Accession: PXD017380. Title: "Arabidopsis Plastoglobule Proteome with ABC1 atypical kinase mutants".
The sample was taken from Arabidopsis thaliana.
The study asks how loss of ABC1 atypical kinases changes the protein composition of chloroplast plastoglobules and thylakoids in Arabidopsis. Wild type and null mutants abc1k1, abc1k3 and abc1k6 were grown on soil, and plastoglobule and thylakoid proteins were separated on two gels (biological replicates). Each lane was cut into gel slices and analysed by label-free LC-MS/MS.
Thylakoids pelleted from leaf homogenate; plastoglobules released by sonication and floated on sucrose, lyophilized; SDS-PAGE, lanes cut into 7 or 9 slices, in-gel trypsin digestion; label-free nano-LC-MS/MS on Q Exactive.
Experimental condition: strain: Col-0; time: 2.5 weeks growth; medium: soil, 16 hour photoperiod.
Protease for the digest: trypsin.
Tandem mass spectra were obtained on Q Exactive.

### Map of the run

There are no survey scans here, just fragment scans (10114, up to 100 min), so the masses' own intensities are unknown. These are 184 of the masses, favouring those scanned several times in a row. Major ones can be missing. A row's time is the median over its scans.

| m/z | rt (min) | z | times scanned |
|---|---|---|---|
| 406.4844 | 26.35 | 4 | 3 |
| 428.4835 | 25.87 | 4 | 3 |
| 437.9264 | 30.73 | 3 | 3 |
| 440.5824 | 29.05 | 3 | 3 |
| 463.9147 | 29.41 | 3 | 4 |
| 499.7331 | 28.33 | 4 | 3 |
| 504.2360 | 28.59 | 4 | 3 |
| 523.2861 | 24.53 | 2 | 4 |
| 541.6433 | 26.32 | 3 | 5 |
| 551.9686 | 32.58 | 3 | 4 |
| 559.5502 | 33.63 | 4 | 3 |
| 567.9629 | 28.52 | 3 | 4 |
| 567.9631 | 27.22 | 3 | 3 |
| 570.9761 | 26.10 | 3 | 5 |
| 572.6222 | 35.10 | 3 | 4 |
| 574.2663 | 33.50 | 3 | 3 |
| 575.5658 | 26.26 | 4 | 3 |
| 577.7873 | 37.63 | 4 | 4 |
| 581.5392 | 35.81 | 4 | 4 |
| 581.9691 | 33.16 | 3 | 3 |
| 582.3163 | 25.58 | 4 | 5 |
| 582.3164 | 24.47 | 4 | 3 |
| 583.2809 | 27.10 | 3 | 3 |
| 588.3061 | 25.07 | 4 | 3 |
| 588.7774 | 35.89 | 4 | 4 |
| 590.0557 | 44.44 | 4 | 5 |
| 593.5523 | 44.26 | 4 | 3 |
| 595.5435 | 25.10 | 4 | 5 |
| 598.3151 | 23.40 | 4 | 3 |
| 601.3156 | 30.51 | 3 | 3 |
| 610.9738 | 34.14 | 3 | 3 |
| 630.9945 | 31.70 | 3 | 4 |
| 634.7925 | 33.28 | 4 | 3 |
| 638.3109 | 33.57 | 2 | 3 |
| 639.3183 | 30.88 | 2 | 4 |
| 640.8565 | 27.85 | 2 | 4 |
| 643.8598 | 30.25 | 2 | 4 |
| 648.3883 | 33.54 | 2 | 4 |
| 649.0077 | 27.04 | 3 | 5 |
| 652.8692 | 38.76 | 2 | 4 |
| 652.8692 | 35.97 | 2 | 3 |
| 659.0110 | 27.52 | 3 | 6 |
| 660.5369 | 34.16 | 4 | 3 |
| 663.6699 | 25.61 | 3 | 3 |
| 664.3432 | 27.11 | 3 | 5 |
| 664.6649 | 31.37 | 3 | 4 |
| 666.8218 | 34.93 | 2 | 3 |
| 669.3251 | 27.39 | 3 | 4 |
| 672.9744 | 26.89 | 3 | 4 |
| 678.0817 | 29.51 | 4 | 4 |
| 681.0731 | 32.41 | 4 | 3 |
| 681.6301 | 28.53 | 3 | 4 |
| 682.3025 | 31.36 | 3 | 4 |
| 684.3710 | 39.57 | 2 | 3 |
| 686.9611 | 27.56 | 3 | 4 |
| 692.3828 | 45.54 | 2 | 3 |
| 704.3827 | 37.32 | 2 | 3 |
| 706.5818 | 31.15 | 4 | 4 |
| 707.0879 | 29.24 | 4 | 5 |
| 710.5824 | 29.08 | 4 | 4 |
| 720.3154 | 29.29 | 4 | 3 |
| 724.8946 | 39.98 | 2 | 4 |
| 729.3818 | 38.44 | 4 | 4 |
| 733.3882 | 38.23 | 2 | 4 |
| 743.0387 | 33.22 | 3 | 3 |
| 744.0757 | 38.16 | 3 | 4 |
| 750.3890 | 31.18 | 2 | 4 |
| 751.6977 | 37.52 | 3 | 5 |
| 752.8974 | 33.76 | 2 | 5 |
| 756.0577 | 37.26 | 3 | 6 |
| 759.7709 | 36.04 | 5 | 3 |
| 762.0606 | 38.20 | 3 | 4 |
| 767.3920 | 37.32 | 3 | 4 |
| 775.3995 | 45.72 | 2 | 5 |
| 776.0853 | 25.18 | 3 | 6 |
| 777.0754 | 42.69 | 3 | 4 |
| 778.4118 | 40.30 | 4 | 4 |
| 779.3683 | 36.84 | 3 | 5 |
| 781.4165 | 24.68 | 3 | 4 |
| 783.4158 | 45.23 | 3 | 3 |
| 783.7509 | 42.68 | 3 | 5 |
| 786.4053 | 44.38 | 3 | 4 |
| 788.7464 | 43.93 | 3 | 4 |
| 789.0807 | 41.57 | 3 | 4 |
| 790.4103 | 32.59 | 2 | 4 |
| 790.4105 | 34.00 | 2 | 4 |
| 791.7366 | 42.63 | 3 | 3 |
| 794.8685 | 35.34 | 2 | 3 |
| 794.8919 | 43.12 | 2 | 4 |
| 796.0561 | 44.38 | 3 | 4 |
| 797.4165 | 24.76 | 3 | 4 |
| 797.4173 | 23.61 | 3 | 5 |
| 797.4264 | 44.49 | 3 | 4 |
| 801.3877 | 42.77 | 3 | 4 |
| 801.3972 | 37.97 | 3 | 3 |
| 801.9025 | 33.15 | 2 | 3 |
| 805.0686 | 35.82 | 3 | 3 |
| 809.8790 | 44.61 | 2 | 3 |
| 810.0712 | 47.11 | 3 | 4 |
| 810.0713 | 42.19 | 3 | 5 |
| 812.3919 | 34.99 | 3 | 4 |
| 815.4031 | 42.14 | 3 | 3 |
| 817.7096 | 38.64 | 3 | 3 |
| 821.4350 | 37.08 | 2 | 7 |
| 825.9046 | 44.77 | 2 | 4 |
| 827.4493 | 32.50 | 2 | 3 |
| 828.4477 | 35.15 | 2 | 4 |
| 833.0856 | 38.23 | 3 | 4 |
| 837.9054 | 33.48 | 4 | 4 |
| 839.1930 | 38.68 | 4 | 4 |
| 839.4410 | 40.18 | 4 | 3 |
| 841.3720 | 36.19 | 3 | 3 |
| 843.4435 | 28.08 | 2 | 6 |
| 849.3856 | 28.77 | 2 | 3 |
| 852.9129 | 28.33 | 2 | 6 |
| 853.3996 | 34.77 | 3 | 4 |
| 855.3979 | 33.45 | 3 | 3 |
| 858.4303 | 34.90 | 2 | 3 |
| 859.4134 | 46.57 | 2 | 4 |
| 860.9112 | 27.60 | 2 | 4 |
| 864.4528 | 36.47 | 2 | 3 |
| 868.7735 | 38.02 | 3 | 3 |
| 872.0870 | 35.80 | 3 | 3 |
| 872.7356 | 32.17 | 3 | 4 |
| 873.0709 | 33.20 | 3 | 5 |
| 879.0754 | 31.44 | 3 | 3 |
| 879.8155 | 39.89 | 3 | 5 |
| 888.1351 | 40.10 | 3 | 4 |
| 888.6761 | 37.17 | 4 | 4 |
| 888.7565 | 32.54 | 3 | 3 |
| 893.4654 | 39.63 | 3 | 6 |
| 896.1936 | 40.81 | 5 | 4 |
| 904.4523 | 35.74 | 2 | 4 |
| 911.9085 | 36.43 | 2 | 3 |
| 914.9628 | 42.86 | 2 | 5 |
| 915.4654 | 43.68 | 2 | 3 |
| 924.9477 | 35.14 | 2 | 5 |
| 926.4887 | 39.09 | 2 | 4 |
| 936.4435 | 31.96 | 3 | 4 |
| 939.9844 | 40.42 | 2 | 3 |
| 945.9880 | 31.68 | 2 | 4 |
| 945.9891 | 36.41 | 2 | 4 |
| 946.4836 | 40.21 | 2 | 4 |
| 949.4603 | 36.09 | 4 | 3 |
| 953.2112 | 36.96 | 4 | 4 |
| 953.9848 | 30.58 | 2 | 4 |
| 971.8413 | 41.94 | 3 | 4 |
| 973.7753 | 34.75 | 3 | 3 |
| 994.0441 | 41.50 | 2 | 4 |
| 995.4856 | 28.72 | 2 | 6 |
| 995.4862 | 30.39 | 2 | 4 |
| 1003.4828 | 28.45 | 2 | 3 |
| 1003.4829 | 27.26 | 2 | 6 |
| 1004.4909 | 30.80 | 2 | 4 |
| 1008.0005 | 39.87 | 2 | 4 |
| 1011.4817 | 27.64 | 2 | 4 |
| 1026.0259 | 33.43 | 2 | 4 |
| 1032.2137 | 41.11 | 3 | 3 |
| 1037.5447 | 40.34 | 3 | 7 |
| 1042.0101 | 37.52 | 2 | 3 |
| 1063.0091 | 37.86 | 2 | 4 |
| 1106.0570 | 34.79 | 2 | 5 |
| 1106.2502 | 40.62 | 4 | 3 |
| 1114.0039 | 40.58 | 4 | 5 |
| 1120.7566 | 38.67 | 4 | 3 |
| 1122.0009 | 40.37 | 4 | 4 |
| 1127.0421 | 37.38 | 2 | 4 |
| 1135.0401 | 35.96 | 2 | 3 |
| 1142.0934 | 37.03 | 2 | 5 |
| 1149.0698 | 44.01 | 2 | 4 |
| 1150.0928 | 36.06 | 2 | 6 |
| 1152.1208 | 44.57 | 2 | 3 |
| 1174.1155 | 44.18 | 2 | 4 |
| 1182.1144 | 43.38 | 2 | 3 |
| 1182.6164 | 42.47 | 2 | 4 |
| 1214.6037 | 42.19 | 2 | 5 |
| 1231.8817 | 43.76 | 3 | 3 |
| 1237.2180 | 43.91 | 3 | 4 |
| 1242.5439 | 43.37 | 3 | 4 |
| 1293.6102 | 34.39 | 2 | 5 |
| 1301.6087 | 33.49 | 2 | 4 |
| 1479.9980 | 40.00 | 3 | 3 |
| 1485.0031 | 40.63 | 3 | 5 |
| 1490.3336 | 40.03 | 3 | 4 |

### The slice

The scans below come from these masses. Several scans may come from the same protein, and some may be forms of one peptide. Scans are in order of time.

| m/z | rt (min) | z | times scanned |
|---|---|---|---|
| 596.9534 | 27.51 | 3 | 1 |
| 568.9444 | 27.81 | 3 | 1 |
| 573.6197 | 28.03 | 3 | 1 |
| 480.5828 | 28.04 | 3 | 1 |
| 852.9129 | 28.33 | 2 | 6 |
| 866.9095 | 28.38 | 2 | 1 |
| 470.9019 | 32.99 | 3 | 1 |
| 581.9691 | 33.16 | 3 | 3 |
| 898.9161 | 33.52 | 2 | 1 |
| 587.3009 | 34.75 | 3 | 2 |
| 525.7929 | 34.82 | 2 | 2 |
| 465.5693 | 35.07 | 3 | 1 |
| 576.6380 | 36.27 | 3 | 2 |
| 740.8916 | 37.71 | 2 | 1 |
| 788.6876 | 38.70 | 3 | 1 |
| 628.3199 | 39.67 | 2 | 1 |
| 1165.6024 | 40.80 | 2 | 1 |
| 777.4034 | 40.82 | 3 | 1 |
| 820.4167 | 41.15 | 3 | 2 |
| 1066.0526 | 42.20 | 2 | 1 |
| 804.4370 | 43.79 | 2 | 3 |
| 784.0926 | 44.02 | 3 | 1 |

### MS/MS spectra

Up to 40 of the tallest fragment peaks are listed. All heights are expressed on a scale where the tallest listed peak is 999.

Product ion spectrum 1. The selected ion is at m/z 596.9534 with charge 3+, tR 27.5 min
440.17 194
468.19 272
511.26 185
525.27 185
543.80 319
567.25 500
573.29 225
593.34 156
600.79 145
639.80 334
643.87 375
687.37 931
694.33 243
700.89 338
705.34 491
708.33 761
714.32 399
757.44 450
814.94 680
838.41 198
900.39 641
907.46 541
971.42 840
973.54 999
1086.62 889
Fragment matches: {"y4": 511.26, "y6": 705.34, "b4": 468.19, "b5": 567.25, "b6": 714.32, "b8": 900.39, "b9": 971.42, "b12++": 639.80, "b13++": 708.33}
Possible peptides:
1. SENHVFADAIGHHIQN (near certain)

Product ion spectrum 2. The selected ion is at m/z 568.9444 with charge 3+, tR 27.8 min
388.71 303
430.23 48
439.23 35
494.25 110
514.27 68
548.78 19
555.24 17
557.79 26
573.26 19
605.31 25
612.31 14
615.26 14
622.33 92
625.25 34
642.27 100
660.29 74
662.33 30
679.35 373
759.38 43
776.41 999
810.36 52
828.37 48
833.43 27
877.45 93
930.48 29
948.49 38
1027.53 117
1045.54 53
Fragment matches: {"y5": 622.33, "y6": 679.35, "y7": 776.41, "y7++": 388.71, "y8": 877.45, "y8++": 439.23, "y9": 948.49, "y10": 1045.54, "b5": 573.26, "b6": 660.29, "b8": 828.37, "y5-NH3": 605.31, "y6-NH3": 662.33, "y7-NH3": 759.38, "y8-H2O++": 430.23, "y9-H2O": 930.48, "y10-H2O": 1027.53, "y10-H2O++": 514.27, "y11-H2O++": 557.79, "b5-H2O": 555.24, "b6-H2O": 642.27, "b8-H2O": 810.36}
Possible peptides:
1. LNTDESPATPGQYGVR (very likely)

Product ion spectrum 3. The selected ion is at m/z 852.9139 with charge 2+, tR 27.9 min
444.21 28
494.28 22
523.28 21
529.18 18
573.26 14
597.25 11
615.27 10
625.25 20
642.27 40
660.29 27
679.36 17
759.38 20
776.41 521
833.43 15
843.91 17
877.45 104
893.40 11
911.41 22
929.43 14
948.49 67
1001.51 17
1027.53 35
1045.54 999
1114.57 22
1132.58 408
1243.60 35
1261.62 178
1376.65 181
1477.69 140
Same neutral mass as scan 2, at another charge and at about the same time. Shared peaks include scan 2's b5, b6, y6, y7, y8, y9 and y10.
Fragment matches: {"y6": 679.36, "y7": 776.41, "y8": 877.45, "y9": 948.49, "y10": 1045.54, "y10++": 523.28, "y11": 1132.58, "y12": 1261.62, "y13": 1376.65, "y14": 1477.69, "b4": 444.21, "b5": 573.26, "b6": 660.29, "b9": 929.43, "y7-NH3": 759.38, "y10-H2O": 1027.53, "y11-H2O": 1114.57, "y12-H2O": 1243.60, "b6-H2O": 642.27, "b9-H2O": 911.41, "parent-H2O++": 843.91}
Possible peptides:
1. LNTDESPATPGQYGVR (near certain)

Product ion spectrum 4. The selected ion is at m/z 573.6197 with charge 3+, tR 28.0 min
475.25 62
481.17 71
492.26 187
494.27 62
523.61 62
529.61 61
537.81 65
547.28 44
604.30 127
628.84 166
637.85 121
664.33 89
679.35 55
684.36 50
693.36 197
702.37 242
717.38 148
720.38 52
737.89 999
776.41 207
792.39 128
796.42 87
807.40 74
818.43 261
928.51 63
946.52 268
Fragment matches: {"y5": 475.25, "y6": 604.30, "y7": 717.38, "y8": 818.43, "y9": 946.52, "y10++": 537.81, "y12++": 637.85, "y13++": 702.37, "y14++": 737.89, "y14+++": 492.26, "y9-H2O": 928.51, "y12-H2O++": 628.84}
Possible peptides:
1. DEAEEAKKTLEEAGAK (near certain)

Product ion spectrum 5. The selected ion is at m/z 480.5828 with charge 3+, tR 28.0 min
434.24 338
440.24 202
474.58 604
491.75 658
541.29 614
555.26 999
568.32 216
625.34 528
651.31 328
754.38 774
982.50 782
Fragment matches: {"y5": 568.32, "y6": 625.34, "y7": 754.38, "y8++": 434.24, "y9": 982.50, "y9++": 491.75, "y10++": 541.29, "b4-H2O": 440.24, "b5-H2O": 555.26, "parent-H2O+++": 474.58}
Possible peptides:
1. QMVVDIEGHVNKA (near certain)

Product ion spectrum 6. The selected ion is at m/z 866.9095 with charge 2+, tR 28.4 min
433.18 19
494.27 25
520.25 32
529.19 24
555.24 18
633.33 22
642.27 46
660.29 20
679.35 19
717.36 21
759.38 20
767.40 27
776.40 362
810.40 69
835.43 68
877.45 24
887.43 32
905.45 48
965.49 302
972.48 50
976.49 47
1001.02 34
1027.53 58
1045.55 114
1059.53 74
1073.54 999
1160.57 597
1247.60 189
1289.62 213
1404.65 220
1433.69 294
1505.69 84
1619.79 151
Compared with scan 3, the neutral mass is about 27.99 Da heavier. Shared peaks include scan 3's b6, y6 and y7. Moved by the same mass: scan 3's y8 to 905.45, y9 to 976.49, y10 to 1073.54, y11 to 1160.57, y12 to 1289.62.
Fragment matches: {"y4": 494.27, "y6": 679.35, "y7": 776.40, "y8": 905.45, "y9": 976.49, "y10": 1073.54, "y11": 1160.57, "y12": 1289.62, "y13": 1404.65, "y14": 1505.69, "b6": 660.29, "y7-NH3": 759.38, "y8-H2O": 887.43, "b5-H2O": 555.24, "b6-H2O": 642.27}
Possible peptides:
1. LNTDESPAT(fo)PGQYGVR (very likely)

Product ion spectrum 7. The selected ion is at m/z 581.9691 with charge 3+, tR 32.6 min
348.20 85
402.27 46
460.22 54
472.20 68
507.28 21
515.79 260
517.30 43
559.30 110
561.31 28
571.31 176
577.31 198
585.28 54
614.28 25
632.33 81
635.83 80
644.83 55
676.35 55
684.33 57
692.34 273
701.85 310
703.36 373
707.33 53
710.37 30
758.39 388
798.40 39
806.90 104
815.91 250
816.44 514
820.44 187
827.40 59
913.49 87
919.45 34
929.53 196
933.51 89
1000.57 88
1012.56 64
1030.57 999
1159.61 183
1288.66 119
Fragment matches: {"y4": 577.31, "y5": 692.34, "y6": 820.44, "y7": 933.51, "y8": 1030.57, "y8++": 515.79, "y9": 1159.61, "y10": 1288.66, "y10++": 644.83, "y11++": 701.85, "y12++": 758.39, "y13++": 815.91, "b5": 585.28, "y4-H2O": 559.30, "y8-H2O": 1012.56, "y8-NH3++": 507.28, "y9-H2O++": 571.31, "y10-H2O++": 635.83, "y13-H2O++": 806.90, "int(DLNE)": 472.20}
Possible peptides:
1. LDLNEEPLKDW(ox)VTR (likely)

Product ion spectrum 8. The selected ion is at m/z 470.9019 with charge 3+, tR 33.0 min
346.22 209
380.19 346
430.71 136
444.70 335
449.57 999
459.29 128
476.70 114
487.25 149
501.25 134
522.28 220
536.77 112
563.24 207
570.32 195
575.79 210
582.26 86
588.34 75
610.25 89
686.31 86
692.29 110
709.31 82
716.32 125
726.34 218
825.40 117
Fragment matches: {"y4": 459.29, "y5": 588.34, "y10++": 575.79, "b5": 610.25, "b6": 709.31, "y5-H2O": 570.32, "a5": 582.26, "parent-CH4SO+++": 449.57}
Possible peptides:
1. M(ox)IDPIVNELAQK with an aluminium ion in place of three protons (+23.958 Da) (unlocalised) (toss-up)

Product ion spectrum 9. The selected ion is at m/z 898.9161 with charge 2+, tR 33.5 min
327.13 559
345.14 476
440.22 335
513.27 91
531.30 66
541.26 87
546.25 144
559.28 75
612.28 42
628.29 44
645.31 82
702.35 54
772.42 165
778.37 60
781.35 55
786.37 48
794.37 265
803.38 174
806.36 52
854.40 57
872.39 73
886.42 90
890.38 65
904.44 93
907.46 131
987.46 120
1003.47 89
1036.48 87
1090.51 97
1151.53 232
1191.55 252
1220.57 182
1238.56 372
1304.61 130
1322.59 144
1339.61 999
Fragment matches: {"y7": 794.37, "y8": 907.46, "y9": 1036.48, "y10": 1151.53, "y11": 1238.56, "y12": 1339.61, "b3": 345.14, "b5": 559.28, "b8": 890.38, "b9": 1003.47, "y11-H2O": 1220.57, "y12-NH3": 1322.59, "b3-H2O": 327.13, "b4-H2O": 440.22, "b5-H2O": 541.26, "b6-H2O": 628.29}
Possible peptides:
1. DQTITSDEIKETTANM (very likely)

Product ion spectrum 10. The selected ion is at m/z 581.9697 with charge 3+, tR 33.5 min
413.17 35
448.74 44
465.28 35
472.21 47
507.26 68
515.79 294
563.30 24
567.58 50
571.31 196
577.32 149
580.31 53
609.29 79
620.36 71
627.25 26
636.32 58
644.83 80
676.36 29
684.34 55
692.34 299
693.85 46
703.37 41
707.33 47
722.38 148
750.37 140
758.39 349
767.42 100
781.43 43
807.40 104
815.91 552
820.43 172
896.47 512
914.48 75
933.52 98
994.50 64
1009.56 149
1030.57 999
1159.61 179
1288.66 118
Fragment matches: {"y5": 692.34, "y6": 820.43, "y7": 933.52, "y8": 1030.57, "y8++": 515.79, "y9": 1159.61, "y9++": 580.31, "y10": 1288.66, "y10++": 644.83, "y12++": 758.39, "y13++": 815.91, "y9-H2O++": 571.31, "y10-NH3++": 636.32, "y13-NH3++": 807.40}
Possible peptides:
1. LDLNEEPLKDW(ox)VTR (likely)

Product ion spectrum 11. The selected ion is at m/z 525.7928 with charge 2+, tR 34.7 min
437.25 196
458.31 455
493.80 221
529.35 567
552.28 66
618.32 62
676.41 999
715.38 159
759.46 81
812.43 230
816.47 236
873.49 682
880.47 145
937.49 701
Fragment matches: {"y4": 458.31, "y5": 529.35, "y6": 676.41, "y8": 880.47, "y9": 937.49, "y8-CH4SO": 816.47, "y9-CH4SO": 873.49, "parent-CH4SO++": 493.80}
Possible peptides:
1. LGGM(ox)FAGLLR (near certain)

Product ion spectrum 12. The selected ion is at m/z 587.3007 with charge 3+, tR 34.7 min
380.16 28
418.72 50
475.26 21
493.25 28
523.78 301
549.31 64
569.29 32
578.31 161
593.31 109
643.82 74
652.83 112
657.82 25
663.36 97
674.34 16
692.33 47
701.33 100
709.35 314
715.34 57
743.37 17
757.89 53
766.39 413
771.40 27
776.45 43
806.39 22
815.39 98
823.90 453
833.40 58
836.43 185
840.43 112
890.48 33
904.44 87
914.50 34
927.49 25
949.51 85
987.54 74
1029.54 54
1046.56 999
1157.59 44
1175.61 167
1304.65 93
Fragment matches: {"y4": 593.31, "y6": 836.43, "y6++": 418.72, "y7": 949.51, "y7++": 475.26, "y8": 1046.56, "y8++": 523.78, "y9": 1175.61, "y10": 1304.65, "y10++": 652.83, "y12++": 766.39, "y13++": 823.90, "y8-NH3": 1029.54, "y9-H2O": 1157.59, "y10-H2O++": 643.82, "y11-NH3++": 701.33, "y12-NH3++": 757.89, "y13-NH3++": 815.39}
Possible peptides:
1. LDLNEEPLKDW(diox)VTR (very likely)

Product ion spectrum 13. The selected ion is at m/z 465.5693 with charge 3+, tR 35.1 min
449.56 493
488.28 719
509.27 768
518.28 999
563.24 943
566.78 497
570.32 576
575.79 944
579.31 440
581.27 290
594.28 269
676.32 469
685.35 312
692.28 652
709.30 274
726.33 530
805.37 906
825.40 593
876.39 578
Fragment matches: {"y6": 726.33, "y7": 825.40, "y9++": 518.28, "y10++": 575.79, "y5-H2O": 594.28, "y6-NH3": 709.30, "y9-H2O++": 509.27, "y10-H2O++": 566.78}
Possible peptides:
1. MIDPIVNELAQK with an aluminium ion in place of three protons (+23.958 Da); the site is not settled (toss-up)

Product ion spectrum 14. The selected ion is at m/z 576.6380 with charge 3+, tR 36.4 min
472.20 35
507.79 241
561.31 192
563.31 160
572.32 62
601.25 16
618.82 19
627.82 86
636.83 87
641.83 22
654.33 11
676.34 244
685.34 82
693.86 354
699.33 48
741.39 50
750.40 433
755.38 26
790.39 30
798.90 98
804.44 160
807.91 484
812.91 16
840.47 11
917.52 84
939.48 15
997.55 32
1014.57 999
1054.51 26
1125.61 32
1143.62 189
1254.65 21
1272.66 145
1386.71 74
Compared with scan 12, this peptide measures about 31.99 Da lighter. Shifted by that mass, divided by the ion's charge: that scan's y4 to 561.31, y6 to 804.44, y7 to 917.52, y8 to 1014.57, y8++ to 507.79.
Fragment matches: {"y4": 561.31, "y5": 676.34, "y6": 804.44, "y7": 917.52, "y8": 1014.57, "y8++": 507.79, "y9": 1143.62, "y9++": 572.32, "y10": 1272.66, "y10++": 636.83, "y11": 1386.71, "y11++": 693.86, "y12++": 750.40, "y13++": 807.91, "y8-NH3": 997.55, "y9-H2O": 1125.61, "y9-H2O++": 563.31, "y10-H2O": 1254.65, "y10-H2O++": 627.82, "y11-NH3++": 685.34, "y12-H2O++": 741.39, "y13-H2O++": 798.90}
Possible peptides:
1. LDLNEEPLKDWVTR (near certain)

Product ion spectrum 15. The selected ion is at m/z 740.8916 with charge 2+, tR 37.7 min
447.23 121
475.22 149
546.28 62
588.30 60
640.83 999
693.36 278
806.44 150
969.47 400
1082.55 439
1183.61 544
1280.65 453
Fragment matches: {"y6": 693.36, "y7": 806.44, "y8": 969.47, "y9": 1082.55, "y10": 1183.61, "y11": 1280.65, "y11++": 640.83}
Possible peptides:
1. SIPTIM(diox)IFVNGEK (very likely)

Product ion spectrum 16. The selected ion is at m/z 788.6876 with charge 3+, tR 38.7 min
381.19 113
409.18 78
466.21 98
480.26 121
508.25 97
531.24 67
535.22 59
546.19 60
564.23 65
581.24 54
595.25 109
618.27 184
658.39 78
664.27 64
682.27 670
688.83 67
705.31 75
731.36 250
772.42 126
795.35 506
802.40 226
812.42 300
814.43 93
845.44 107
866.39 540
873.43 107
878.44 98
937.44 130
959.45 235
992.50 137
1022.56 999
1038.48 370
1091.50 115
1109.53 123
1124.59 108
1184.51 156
Fragment matches: {"y5": 595.25, "y6": 682.27, "y7": 795.35, "y8": 866.39, "y9": 937.44, "y10": 1038.48, "y11": 1109.53, "b5": 508.25, "b11": 1184.51, "y5-CH4SO": 531.24, "y6-CH4SO": 618.27, "y6-H2O": 664.27, "y7-CH4SO": 731.36, "y8-CH4SO": 802.40, "y9-CH4SO": 873.43, "y11-H2O": 1091.50, "a5": 480.26}
Possible peptides:
1. GFGFVNFNDEGAATAAISEM(ox)DGK (very likely)

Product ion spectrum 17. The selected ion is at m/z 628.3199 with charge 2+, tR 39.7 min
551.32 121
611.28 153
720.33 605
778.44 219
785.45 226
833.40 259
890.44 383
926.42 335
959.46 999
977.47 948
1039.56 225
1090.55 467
Fragment matches: {"b8": 720.33, "b10": 890.44, "b11": 977.47, "b12": 1090.55, "b11-H2O": 959.46}
Possible peptides:
1. KSEGGFGGLGSLF (very likely)

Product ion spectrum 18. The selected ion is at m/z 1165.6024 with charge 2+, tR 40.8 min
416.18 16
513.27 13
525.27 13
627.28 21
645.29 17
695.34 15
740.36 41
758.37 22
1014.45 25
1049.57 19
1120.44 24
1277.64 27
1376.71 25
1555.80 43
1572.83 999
Fragment matches: {"y11": 1277.64, "y12": 1376.71, "y14": 1572.83, "b4": 416.18, "b7": 645.29, "b8": 758.37, "y14-NH3": 1555.80, "b7-H2O": 627.28, "b8-H2O": 740.36, "int(PVVND)": 525.27}
Possible peptides:
1. AQDTATGIPVVNDSTWDSLVLK (toss-up)

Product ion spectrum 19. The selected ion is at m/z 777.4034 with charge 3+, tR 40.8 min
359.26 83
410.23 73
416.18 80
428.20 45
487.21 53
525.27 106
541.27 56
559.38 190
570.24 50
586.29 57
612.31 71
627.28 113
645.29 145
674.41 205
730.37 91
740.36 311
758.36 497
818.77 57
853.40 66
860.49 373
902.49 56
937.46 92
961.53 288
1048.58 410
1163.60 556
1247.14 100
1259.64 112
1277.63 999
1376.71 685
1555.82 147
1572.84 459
Fragment matches: {"y3": 359.26, "y5": 559.38, "y6": 674.41, "y7": 860.49, "y8": 961.53, "y9": 1048.58, "y10": 1163.60, "y11": 1277.63, "y12": 1376.71, "y14": 1572.84, "b4": 416.18, "b5": 487.21, "b7": 645.29, "b8": 758.36, "y11-H2O": 1259.64, "y14-NH3": 1555.82, "b6-H2O": 570.24, "b7-H2O": 627.28, "b8-H2O": 740.36, "b10-NH3": 937.46, "a8": 730.37, "int(PVVND)": 525.27}
Possible peptides:
1. AQDTATGIPVVNDSTWDSLVLK (near certain)

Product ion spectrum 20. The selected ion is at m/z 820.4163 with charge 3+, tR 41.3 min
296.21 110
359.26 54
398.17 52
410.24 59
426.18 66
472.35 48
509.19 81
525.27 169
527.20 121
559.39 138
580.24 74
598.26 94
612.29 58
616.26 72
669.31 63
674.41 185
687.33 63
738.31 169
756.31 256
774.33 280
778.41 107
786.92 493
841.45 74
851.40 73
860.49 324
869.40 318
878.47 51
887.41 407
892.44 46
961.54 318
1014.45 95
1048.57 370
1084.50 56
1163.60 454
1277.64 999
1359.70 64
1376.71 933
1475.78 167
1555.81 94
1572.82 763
Against scan 19, this peptide measures about 129.04 Da heavier. Shared peaks include that scan's y6, y7, y8, y9, y10, y11, y12 and y14. Shifted by that mass: scan 19's b7 to 774.33 (b8 here), b8 to 887.41 (b9 here).
Fragment matches: {"y3": 359.26, "y4": 472.35, "y6": 674.41, "y7": 860.49, "y8": 961.54, "y9": 1048.57, "y10": 1163.60, "y11": 1277.64, "y12": 1376.71, "y13": 1475.78, "y14": 1572.82, "y14++": 786.92, "b6": 616.26, "b8": 774.33, "b9": 887.41, "y12-NH3": 1359.70, "y14-NH3": 1555.81, "y14-NH3++": 778.41, "b5-H2O": 527.20, "b8-H2O": 756.31, "b9-H2O": 869.40, "int(PVVN)": 410.24, "int(PVVND)": 525.27}
Possible peptides:
1. EAQDTATGIPVVNDSTWDSLVLK (near certain)

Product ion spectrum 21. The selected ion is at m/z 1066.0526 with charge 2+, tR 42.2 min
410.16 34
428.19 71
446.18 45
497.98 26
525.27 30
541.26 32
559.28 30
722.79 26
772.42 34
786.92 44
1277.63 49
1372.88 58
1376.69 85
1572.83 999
Relative to scan 19, this peptide measures about 199.10 Da lighter. Recurring here: scan 19's y11, y12 and y14. Moved by the same mass: scan 19's b7 to 446.18 (b5 here), b8 to 559.28 (b6 here).
Fragment matches: {"y11": 1277.63, "y12": 1376.69, "y14": 1572.83, "y14++": 786.92, "b5": 446.18, "b6": 559.28, "b6-H2O": 541.26, "int(PVVND)": 525.27}
Possible peptides:
1. DTATGIPVVNDSTWDSLVLK (toss-up)

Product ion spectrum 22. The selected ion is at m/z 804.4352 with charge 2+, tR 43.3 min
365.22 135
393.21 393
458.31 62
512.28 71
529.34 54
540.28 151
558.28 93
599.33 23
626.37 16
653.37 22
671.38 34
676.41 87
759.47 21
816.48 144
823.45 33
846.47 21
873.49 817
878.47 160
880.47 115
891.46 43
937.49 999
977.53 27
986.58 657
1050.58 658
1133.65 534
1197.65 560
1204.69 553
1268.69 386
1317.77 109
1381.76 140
Compared with scan 11, this peptide measures about 557.28 Da heavier. Recurring here: that scan's y4, y6, y8 and y9.
Fragment matches: {"y4": 458.31, "y6": 676.41, "y7": 823.45, "y8": 880.47, "y9": 937.49, "y10": 1050.58, "y11": 1197.65, "y11++": 599.33, "y12": 1268.69, "y13": 1381.76, "b6": 671.38, "y8-CH4SO": 816.48, "y9-CH4SO": 873.49, "y10-CH4SO": 986.58, "y11-CH4SO": 1133.65, "y12-CH4SO": 1204.69, "y13-CH4SO": 1317.77, "b4-H2O": 393.21, "b5-H2O": 540.28, "b6-H2O": 653.37}
Possible peptides:
1. EPIAFLGGM(ox)FAGLLR (near certain)

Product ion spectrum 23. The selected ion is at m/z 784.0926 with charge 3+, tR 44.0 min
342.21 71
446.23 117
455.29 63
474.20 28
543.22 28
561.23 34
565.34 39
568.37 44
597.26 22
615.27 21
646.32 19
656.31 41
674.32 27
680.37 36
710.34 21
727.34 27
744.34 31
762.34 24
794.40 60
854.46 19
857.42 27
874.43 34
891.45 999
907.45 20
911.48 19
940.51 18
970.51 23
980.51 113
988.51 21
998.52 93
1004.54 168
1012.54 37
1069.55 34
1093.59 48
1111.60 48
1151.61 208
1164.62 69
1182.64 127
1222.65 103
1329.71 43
Fragment matches: nothing assigned
Possible peptides: no reliable match

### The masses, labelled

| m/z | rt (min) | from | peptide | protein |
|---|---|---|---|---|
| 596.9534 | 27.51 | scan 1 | SENHVFADAIGHHIQN | AT4G23670 protein (Q9SUR0) |
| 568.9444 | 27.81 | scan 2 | LNTDESPATPGQYGVR | At1g03680 |
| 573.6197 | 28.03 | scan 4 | DEAEEAKKTLEEAGAK | RPL12A (or a close relative) |
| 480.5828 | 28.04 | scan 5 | QMVVDIEGHVNKA | AT4G23670 protein (Q9SUR0) |
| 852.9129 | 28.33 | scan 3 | LNTDESPATPGQYGVR | At1g03680 |
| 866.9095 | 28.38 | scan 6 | LNTDESPAT(fo)PGQYGVR | At1g03680 |
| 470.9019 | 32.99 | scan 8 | M(ox)IDPIVNELAQK plus an aluminium ion in place of three protons (+23.958 Da), site not determined (only a guess) | At1g03680, if the peptide is right |
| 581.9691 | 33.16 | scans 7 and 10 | LDLNEEPLKDW(ox)VTR (uncertain) | At1g28150, if the peptide is right |
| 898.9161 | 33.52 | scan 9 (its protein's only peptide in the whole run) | DQTITSDEIKETTANM | FTRC (rests on one peptide) |
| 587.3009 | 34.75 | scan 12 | LDLNEEPLKDW(diox)VTR | At1g28150 |
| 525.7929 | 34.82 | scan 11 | LGGM(ox)FAGLLR | At1g28150 |
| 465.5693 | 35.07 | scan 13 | MIDPIVNELAQK, carrying an aluminium ion in place of three protons (+23.958 Da) at an undetermined site (only a guess) | At1g03680, if the peptide is right |
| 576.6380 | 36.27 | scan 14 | LDLNEEPLKDWVTR | At1g28150 |
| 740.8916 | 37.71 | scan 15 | SIPTIM(diox)IFVNGEK | At1g03680 |
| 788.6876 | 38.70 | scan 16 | GFGFVNFNDEGAATAAISEM(ox)DGK | RBG2 |
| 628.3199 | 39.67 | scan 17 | KSEGGFGGLGSLF | F13I12.120 |
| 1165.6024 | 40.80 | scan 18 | AQDTATGIPVVNDSTWDSLVLK (uncertain) | At1g03680, if the peptide is right |
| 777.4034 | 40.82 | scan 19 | AQDTATGIPVVNDSTWDSLVLK | At1g03680 |
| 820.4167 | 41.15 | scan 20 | EAQDTATGIPVVNDSTWDSLVLK | At1g03680 |
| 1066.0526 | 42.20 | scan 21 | DTATGIPVVNDSTWDSLVLK (uncertain) | At1g03680, if the peptide is right |
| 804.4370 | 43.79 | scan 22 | EPIAFLGGM(ox)FAGLLR | At1g28150 |
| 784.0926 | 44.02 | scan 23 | no label | - |

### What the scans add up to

- Scans 1 and 5: 2 peptides of AT4G23670 protein (At4g23670, Q9SUR0). These scans cover residues 26-41 and 139-151 of its 151 residues.
- Scans 2, 3, 6, 15, 19 and 20: 4 peptides of Thioredoxin M1, chloroplastic (At1g03680, O48737). These scans cover residues 68-90 and 130-158 of its 179 residues. Scans 8, 13, 18 and 21 may belong here too.
- Scans 11, 12, 14 and 22: 3 peptides of UPF0426 protein At1g28150, chloroplastic (At1g28150, Q9FZ89). These scans cover residues 64-92 of its 123 residues. Scans 7 and 10 may belong here too.